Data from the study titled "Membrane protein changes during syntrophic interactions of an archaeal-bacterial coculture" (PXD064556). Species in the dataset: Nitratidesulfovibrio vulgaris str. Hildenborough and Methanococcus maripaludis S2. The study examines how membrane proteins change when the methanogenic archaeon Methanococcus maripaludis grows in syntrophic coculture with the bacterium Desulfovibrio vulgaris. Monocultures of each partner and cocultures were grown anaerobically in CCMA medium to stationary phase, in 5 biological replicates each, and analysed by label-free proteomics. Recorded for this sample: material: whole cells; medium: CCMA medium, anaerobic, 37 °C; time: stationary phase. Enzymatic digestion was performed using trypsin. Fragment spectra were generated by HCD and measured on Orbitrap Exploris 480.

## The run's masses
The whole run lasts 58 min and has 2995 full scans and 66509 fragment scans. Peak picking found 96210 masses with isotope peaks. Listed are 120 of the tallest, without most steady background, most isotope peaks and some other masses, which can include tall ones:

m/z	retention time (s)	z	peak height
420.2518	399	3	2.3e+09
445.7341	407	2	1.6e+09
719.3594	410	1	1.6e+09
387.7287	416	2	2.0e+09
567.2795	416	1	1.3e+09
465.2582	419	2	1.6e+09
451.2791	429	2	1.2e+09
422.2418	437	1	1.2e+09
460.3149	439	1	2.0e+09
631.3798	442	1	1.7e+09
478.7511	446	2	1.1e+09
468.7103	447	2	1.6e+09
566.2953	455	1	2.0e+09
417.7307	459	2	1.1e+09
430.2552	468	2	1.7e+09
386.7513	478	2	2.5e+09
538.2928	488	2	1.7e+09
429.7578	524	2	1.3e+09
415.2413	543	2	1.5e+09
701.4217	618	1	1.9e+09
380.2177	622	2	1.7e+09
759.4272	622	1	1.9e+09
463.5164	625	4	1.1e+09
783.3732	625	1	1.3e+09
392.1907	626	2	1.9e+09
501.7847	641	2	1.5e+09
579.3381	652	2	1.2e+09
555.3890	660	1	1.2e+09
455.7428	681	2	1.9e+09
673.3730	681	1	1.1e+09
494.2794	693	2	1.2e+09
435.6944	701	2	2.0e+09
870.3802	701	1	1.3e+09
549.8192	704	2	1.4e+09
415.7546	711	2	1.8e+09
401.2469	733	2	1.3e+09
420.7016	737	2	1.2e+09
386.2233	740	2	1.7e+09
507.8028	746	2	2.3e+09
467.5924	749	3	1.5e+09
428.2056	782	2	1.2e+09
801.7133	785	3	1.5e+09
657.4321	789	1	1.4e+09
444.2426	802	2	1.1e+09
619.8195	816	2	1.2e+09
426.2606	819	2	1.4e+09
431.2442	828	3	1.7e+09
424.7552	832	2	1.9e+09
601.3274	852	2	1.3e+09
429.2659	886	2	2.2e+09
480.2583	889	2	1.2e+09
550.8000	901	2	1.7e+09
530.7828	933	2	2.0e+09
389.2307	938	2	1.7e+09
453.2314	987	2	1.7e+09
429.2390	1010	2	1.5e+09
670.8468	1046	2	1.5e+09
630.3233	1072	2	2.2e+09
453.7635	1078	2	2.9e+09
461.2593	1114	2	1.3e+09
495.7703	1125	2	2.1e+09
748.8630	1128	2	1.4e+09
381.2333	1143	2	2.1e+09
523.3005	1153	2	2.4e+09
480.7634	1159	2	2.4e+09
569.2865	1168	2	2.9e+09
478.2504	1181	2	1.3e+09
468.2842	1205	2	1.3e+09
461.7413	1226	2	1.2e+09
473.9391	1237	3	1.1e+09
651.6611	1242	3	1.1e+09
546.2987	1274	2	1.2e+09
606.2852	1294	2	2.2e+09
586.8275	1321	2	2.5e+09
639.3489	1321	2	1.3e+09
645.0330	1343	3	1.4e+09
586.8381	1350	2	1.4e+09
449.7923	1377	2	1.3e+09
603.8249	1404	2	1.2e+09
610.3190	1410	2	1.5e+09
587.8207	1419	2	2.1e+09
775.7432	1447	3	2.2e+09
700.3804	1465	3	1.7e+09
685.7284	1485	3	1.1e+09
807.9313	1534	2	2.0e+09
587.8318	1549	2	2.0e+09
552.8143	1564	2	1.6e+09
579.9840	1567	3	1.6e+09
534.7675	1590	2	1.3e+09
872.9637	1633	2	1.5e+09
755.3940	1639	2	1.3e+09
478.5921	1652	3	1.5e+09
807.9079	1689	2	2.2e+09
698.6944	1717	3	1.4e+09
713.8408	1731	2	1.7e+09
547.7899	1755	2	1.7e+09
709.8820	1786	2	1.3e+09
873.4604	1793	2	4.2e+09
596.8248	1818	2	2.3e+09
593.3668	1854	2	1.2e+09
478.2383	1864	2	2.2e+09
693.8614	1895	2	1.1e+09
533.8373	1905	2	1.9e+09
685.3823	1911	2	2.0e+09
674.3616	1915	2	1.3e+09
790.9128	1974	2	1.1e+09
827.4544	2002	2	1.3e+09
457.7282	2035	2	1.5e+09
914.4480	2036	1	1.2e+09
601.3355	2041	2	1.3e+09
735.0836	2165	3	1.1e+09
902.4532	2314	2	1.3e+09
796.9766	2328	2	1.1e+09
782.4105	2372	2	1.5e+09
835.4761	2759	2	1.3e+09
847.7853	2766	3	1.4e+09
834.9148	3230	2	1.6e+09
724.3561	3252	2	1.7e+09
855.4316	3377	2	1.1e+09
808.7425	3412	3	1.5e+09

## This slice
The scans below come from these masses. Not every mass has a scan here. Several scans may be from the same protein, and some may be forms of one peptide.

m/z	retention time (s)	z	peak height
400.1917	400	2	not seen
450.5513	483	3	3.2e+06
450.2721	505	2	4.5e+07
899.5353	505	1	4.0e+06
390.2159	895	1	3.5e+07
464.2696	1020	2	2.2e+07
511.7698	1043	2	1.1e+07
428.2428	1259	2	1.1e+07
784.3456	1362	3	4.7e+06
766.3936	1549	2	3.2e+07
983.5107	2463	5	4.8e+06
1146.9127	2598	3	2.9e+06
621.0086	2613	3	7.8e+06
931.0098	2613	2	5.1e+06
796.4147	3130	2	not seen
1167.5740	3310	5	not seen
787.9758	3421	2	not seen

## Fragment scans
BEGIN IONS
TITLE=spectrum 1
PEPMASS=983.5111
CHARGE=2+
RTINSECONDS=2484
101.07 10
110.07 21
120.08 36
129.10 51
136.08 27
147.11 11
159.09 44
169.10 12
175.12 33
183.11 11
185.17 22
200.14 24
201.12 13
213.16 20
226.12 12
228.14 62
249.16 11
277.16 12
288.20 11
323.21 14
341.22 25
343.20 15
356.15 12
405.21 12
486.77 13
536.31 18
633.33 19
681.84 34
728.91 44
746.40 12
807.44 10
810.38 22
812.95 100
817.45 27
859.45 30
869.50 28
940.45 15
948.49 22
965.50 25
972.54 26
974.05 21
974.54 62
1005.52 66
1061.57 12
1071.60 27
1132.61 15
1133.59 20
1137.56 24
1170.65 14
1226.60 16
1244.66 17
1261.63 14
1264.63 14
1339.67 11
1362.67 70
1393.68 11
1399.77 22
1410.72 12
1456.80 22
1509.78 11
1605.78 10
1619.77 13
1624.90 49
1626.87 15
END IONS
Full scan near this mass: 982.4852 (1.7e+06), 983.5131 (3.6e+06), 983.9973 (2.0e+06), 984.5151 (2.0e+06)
Call: LVFDQTEALMAIDINSGK picked at isotope +1
Certainty: high, 99%
Interpreted peaks:
101.07  imm. Q
120.08  imm. F
129.10  y1-H2O
147.11  y1
185.17  a2
213.16  b2
405.21  y4
633.33  y6
681.84  y13++
746.40  y7
817.45  y8
948.49  y9
1061.57  y10
1132.61  y11
1261.63  y12
1362.67  y13
1605.78  y15

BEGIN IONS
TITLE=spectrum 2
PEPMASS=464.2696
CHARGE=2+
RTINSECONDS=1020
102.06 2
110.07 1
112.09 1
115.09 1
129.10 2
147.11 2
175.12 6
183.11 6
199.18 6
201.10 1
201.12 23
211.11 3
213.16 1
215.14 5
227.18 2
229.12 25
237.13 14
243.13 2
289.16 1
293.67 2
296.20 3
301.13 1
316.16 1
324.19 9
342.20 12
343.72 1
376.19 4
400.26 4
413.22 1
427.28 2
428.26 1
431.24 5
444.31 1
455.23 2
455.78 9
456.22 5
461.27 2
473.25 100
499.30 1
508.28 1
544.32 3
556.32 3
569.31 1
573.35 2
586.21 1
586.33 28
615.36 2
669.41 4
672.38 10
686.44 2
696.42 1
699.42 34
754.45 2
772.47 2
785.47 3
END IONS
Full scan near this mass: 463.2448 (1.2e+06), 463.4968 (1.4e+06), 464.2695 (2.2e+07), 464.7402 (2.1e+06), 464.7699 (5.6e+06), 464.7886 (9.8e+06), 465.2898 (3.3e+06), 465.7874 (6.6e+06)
Call: EVILPSGGR
Certainty: high, 99%
Interpreted peaks:
102.06  a1
112.09  imm. R-NH3
175.12  y1
199.18  internal IL-CO
201.12  a2
211.11  b2-H2O
213.16  internal VI
227.18  internal IL
229.12  b2
237.13  y5++
289.16  y3
293.67  y6++
324.19  b3-H2O
342.20  b3
376.19  y4
455.23  y5-H2O
473.25  y5
586.33  y6
699.42  y7
Probably mixed in: AALGALGQAR (2+), giving y4 431.24, y5 544.32, y6 615.36, y7 672.38

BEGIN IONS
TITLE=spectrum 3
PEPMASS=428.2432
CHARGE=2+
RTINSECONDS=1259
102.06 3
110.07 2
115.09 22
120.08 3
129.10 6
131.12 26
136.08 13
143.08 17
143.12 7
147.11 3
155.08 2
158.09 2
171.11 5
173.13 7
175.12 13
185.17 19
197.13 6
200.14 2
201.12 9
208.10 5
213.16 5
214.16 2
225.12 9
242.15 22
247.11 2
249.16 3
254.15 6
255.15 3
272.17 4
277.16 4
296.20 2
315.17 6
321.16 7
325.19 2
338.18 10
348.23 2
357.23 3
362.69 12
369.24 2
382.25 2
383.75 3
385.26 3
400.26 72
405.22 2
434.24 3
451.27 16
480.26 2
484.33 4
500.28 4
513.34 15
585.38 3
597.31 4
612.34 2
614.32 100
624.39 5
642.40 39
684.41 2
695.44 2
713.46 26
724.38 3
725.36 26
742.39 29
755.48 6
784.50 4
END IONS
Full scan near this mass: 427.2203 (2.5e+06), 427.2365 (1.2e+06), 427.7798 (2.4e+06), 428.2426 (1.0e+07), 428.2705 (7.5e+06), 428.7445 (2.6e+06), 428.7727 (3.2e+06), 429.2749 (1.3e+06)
Call: LGAYIYR
Certainty: high, 99%
Interpreted peaks:
136.08  imm. Y
143.12  a2
158.09  y1-NH3
171.11  b2
175.12  y1
214.16  a3
242.15  b3
249.16  internal YI-CO
277.16  internal YI
321.16  y2-NH3
338.18  y2
405.22  b4
434.24  y3-NH3
451.27  y3
597.31  y4-NH3
725.36  y6-NH3
742.39  y6
Probably mixed in: AAVTIPGVK (2+), giving b2 143.08, y1 147.11, y4 400.26, y5 513.34, y7 713.46, y8 784.50

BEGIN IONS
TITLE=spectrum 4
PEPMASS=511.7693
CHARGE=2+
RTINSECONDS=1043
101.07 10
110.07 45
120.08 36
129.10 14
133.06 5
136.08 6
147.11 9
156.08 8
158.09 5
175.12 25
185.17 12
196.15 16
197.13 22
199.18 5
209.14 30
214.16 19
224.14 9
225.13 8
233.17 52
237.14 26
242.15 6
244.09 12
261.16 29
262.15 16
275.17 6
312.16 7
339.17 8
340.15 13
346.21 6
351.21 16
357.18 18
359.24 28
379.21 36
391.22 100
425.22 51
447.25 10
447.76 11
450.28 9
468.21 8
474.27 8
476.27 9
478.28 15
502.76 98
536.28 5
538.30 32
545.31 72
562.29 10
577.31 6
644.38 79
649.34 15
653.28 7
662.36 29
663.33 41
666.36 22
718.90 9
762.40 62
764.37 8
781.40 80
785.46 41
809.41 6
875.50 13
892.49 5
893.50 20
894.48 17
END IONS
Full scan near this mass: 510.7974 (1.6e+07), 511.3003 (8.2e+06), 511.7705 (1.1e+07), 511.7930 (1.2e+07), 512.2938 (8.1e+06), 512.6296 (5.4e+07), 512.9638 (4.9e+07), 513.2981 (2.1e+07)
Call: QLDQIYSR
Certainty: high, 99%
Interpreted peaks:
101.07  a1
136.08  imm. Y
158.09  y1-NH3
175.12  y1
214.16  a2
224.14  b2-H2O
225.13  b2-NH3
242.15  b2
262.15  y2
339.17  b3-H2O
340.15  b3-NH3
357.18  b3
425.22  y3
468.21  b4-NH3
502.76  precursor-H2O++
538.30  y4
649.34  y5-NH3
666.36  y5
764.37  y6-NH3
894.48  y7
Probably mixed in: FLVTTDAQK (2+), giving y1 147.11, b2 261.16, y2 275.17, y3 346.21, y5 562.29, y6 663.33, y7 762.40

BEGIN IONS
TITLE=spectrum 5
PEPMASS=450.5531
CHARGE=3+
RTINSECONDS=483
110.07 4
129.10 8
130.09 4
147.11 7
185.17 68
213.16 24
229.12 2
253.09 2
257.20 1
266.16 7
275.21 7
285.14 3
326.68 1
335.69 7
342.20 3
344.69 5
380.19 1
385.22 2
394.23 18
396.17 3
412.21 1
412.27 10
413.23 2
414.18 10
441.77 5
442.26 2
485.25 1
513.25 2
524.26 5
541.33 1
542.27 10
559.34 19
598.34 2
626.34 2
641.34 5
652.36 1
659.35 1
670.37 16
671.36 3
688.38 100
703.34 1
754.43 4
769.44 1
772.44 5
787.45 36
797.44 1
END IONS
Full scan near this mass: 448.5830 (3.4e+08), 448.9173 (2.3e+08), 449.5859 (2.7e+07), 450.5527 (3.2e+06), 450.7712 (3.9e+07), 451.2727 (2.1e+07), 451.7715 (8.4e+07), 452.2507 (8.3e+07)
Call: DHNHWREVEK
Certainty: very low, 35%
Interpreted peaks:
110.07  imm. H
129.10  y1-H2O
130.09  y1-NH3
147.11  y1
253.09  b2
412.21  y9+++

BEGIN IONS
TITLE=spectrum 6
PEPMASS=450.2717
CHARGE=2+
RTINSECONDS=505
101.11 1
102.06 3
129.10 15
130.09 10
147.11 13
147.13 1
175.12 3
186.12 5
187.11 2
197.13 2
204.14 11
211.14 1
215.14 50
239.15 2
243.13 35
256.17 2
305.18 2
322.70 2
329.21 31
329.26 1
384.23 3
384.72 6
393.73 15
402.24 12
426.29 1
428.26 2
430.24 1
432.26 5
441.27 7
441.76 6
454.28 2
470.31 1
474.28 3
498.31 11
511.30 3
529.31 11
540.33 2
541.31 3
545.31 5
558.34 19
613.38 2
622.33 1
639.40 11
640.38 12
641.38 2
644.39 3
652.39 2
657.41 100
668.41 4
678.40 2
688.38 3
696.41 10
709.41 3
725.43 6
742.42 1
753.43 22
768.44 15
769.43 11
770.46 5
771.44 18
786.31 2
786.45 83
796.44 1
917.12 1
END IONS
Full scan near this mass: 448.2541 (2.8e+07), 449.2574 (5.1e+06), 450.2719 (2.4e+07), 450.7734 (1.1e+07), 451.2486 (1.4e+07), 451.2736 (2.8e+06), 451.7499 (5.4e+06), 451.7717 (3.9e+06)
Call: LEVRPTGK
Certainty: high, 99%
Interpreted peaks:
101.11  imm. K
102.06  imm. E
129.10  y1-H2O
130.09  y1-NH3
147.11  y1
186.12  y2-H2O
187.11  y2-NH3
204.14  y2
215.14  a2
243.13  b2
305.18  y3
329.21  y6++
384.23  y4-H2O
384.72  y7-H2O++
393.73  y7++
402.24  y4
441.27  precursor-H2O++
441.76  precursor-NH3++
470.31  a4
498.31  b4
540.33  y5-H2O
541.31  y5-NH3
558.34  y5
639.40  y6-H2O
640.38  y6-NH3
657.41  y6
668.41  a6
678.40  b6-H2O
696.41  b6
725.43  a7
753.43  b7
768.44  y7-H2O
786.45  y7

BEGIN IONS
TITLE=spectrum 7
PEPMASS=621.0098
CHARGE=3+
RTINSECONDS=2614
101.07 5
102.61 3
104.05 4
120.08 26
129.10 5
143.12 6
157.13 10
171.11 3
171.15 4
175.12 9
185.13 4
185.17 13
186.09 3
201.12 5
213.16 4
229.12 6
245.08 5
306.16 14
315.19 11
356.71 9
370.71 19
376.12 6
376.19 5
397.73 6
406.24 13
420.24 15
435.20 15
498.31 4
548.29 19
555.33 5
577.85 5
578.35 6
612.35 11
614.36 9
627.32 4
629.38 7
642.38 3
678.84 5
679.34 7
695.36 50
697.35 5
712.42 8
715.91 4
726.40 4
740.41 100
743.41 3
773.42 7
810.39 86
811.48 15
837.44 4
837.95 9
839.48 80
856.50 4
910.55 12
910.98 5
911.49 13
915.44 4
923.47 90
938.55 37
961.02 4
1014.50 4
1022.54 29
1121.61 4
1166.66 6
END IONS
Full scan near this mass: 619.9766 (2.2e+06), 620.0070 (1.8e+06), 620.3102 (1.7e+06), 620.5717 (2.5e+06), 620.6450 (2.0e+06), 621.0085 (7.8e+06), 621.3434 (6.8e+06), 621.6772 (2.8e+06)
Call: LRDIGGQVVIDFIEMR
Certainty: high, 99%
Interpreted peaks:
101.07  imm. Q
104.05  imm. M
120.08  imm. F
143.12  internal IG-CO
171.11  internal IG
175.12  y1
185.17  internal VI-CO
186.09  internal GQ
213.16  internal VI
306.16  y2
370.71  b7++
376.19  internal IDF
420.24  b8++
435.20  y3
498.31  b4
548.29  y4
555.33  b5
612.35  b6
695.36  y5
712.42  a7
740.41  b7
810.39  y6
811.48  a8
839.48  b8
910.55  a9
923.47  y7
938.55  b9
1022.54  y8
1121.61  y9
1166.66  b11

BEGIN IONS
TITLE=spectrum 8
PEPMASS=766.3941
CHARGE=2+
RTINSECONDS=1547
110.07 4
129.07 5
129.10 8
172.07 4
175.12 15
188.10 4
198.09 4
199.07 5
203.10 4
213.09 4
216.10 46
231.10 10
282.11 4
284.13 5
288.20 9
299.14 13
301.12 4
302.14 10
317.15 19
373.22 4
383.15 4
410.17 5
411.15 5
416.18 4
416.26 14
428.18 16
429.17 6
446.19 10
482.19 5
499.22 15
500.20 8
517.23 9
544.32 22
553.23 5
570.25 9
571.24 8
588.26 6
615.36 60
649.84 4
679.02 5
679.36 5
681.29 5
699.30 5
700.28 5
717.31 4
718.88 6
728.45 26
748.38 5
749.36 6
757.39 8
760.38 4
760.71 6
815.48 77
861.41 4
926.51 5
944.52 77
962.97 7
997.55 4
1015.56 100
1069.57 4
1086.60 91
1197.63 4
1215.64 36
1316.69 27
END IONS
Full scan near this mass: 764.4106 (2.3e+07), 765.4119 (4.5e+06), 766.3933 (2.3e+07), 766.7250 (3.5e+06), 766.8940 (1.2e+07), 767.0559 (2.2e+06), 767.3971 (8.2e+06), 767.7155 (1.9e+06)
Call: TNTEAAESIAQQLR
Certainty: high, 99%
Interpreted peaks:
175.12  y1
188.10  a2
198.09  b2-H2O
199.07  b2-NH3
203.10  internal TE-CO
213.09  internal TE-H2O
216.10  b2
231.10  internal TE
284.13  internal TEA-H2O
288.20  y2
299.14  b3-H2O
302.14  internal TEA
317.15  b3
416.18  internal NTEA
416.26  y3
428.18  b4-H2O
429.17  b4-NH3
446.19  b4
499.22  b5-H2O
500.20  b5-NH3
517.23  b5
544.32  y4
570.25  b6-H2O
571.24  b6-NH3
588.26  b6
615.36  y5
649.84  y12-H2O++
699.30  b7-H2O
700.28  b7-NH3
717.31  b7
728.45  y6
757.39  precursor-H2O++
815.48  y7
926.51  y8-H2O
944.52  y8
997.55  y9-H2O
1015.56  y9
1069.57  y10-NH3
1086.60  y10
1197.63  y11-H2O
1215.64  y11
1316.69  y12

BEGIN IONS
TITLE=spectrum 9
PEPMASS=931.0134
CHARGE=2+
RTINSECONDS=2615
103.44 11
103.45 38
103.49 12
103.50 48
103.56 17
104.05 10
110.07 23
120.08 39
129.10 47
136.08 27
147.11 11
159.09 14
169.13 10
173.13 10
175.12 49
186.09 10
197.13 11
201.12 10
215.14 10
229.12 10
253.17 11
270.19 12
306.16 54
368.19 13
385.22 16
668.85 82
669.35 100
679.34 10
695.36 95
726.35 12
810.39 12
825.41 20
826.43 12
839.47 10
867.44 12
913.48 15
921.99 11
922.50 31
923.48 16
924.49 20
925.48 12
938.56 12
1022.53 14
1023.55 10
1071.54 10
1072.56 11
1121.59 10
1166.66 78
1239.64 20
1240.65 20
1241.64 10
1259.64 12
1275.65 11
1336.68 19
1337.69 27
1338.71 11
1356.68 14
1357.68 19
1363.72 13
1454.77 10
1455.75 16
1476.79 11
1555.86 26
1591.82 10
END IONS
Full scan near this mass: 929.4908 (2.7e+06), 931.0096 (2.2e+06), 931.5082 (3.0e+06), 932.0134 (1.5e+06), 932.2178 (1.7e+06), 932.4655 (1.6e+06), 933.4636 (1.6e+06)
Same neutral mass as scan 7, in a different charge state and at about the same time. The peaks in common include scan 7's b11, y1, y2, y5, y6, y7, y8 and y9.
Call: LRDIGGQVVIDFIEMR
Certainty: high, 99%
Interpreted peaks:
104.05  imm. M
120.08  imm. F
175.12  y1
253.17  b2-NH3
270.19  b2
306.16  y2
368.19  b3-NH3
385.22  b3
695.36  y5
810.39  y6
839.47  b8
921.99  precursor-H2O++
922.50  precursor-NH3++
923.48  y7
938.56  b9
1022.53  y8
1121.59  y9
1166.66  b11
1363.72  y12
1476.79  y13
1555.86  b14
1591.82  y14

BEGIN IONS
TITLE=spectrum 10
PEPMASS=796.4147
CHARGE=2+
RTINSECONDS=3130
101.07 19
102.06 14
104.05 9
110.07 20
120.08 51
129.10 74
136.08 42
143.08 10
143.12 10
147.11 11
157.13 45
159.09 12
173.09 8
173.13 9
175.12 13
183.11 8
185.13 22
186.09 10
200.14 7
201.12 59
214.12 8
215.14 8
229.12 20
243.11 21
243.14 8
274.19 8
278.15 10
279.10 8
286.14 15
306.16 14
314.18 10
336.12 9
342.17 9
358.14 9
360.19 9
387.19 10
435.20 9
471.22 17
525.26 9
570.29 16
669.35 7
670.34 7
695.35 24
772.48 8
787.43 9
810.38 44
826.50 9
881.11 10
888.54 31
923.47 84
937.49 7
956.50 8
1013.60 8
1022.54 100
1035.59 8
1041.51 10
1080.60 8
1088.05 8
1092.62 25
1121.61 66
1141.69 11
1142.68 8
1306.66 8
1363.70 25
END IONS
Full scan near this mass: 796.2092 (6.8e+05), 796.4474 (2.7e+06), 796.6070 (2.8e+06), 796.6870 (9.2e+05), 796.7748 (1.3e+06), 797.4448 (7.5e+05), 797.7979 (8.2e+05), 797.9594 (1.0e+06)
Relative to scan 7, this peptide measures about 269.19 Da lighter. The peaks in common include scan 7's y1, y2, y3, y5, y6, y7, y8 and y9. Moved by the same mass: scan 7's b4 to 229.12 (b2 here), b5 to 286.14 (b3 here), b7 to 471.22 (b5 here), b8 to 570.29 (b6 here), b9 to 669.35 (b7 here).
Call: DIGGQVVIDFIEMR
Certainty: high, 99%
Interpreted peaks:
101.07  imm. Q
102.06  imm. E
104.05  imm. M
120.08  imm. F
175.12  y1
186.09  internal GQ
201.12  a2
229.12  b2
243.11  internal GGQ
286.14  b3
306.16  y2
435.20  y3
471.22  b5
570.29  b6
669.35  b7
695.35  y5
810.38  y6
923.47  y7
1022.54  y8
1121.61  y9
1363.70  y12

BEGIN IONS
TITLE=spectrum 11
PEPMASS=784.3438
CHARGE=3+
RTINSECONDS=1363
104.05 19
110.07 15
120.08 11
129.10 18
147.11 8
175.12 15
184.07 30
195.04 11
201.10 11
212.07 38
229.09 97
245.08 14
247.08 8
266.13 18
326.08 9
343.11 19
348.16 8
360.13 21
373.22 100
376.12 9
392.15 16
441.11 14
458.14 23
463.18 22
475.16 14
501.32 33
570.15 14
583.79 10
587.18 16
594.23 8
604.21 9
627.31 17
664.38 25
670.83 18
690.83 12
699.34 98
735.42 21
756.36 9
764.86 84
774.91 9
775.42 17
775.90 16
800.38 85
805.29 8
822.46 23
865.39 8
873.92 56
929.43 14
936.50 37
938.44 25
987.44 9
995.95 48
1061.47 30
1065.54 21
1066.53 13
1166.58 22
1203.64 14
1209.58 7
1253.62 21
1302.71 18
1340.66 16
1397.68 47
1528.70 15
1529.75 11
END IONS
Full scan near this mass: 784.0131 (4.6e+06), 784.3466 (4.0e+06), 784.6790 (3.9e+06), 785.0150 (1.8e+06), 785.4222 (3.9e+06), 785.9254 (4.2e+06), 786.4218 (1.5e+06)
Call: unknown

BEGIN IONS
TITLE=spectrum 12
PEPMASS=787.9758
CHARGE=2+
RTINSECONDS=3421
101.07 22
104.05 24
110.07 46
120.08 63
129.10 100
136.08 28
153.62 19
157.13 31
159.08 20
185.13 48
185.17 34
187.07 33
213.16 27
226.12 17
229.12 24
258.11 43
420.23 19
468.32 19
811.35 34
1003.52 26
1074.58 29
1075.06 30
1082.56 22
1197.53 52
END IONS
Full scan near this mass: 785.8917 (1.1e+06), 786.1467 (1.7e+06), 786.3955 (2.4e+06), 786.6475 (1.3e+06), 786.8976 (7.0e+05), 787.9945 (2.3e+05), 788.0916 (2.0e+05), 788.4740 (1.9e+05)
Call: no reliable match

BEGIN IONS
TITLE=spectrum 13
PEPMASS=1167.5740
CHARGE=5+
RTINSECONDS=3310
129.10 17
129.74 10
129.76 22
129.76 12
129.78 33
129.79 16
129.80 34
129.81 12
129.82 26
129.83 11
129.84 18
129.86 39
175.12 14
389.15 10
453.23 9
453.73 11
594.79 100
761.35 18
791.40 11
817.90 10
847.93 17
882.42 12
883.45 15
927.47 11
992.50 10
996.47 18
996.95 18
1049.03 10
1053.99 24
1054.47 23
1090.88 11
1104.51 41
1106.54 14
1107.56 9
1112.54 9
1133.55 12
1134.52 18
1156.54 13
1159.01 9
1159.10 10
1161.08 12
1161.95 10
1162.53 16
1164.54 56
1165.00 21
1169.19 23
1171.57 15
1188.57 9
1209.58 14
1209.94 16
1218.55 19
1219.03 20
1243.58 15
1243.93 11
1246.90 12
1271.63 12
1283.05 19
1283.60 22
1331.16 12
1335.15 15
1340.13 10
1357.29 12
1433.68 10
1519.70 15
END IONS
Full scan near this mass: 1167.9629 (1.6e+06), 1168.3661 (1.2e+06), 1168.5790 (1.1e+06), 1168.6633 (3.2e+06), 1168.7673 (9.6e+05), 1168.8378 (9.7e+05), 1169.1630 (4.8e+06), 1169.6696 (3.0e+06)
Call: not identified

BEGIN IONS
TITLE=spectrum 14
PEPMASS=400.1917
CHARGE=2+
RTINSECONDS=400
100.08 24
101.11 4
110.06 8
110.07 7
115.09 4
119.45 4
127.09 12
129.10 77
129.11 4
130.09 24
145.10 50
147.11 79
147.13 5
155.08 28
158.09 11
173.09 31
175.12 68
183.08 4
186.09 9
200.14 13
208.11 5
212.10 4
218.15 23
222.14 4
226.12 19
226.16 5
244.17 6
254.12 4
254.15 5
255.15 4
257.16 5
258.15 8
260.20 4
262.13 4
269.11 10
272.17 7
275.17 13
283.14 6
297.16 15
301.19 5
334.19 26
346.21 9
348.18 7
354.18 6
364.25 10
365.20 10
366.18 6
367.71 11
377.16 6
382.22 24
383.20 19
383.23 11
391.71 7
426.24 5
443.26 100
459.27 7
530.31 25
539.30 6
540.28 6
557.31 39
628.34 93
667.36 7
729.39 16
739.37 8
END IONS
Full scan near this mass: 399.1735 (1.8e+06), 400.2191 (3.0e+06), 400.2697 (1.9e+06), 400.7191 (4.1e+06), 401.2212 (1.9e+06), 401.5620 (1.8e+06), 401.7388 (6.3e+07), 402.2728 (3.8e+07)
Call: unknown

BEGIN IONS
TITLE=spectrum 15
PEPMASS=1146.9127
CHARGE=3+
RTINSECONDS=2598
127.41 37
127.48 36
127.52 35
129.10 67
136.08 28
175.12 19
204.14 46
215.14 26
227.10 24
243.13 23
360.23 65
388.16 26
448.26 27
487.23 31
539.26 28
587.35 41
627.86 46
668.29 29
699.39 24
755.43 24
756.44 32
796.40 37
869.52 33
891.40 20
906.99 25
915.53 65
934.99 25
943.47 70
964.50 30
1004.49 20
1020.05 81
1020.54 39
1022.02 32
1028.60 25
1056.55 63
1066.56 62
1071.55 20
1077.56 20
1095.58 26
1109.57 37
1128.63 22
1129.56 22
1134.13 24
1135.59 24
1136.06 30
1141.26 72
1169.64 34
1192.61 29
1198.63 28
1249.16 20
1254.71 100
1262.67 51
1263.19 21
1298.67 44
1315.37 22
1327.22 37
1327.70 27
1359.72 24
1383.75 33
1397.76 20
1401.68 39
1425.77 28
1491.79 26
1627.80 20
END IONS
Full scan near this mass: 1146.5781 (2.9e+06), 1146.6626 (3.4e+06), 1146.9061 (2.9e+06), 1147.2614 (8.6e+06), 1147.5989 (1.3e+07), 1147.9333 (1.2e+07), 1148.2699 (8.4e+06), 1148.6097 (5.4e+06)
Call: unknown
Several fragments fit a peptide of similar m/z: IENTSELEKELDGLKIDDVEIIFKESGGYR (3+), giving y1 175.12, b2 243.13, y5 539.26, y7 796.40, y9 1056.55, y10 1169.64, y11 1298.67, b12 1401.68, y14 1627.80

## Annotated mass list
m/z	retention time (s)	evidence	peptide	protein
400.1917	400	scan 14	unknown	-
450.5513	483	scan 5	DHNHWREVEK (only a guess)	Ribonuclease G (Q726Q1), if the peptide is right
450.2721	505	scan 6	LEVRPTGK	Ribonuclease G (Q726Q1)
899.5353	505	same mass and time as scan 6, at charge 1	LEVRPTGK	Ribonuclease G (Q726Q1)
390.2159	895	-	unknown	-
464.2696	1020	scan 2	EVILPSGGR	Ribonuclease G (Q726Q1)
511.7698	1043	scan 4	QLDQIYSR	Ribonuclease G (Q726Q1)
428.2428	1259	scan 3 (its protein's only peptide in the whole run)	LGAYIYR	Uncharacterized protein YihD (DUF1040 family) (A0A7J9PI41) (rests on one peptide)
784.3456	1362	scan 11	unknown	-
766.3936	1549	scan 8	TNTEAAESIAQQLR	Ribonuclease G (Q726Q1)
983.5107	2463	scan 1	LVFDQTEALMAIDINSGK picked at isotope +1	Ribonuclease G (Q726Q1)
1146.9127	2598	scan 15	unknown	-
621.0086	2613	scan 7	LRDIGGQVVIDFIEMR	Ribonuclease G (Q726Q1)
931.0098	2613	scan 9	LRDIGGQVVIDFIEMR	Ribonuclease G (Q726Q1)
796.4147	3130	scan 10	DIGGQVVIDFIEMR	Ribonuclease G (Q726Q1)
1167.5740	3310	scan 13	unknown	-
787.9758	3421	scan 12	unknown	-

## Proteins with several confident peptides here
- Scans 1, 2, 4, 6, 7, 8, 9 and 10: 7 peptides of Ribonuclease G (DVU_3055, Q726Q1, Nitratidesulfovibrio vulgaris). These scans cover residues 284-318, 332-361 and 482-489 of its 489 residues. Scan 5 may belong here too.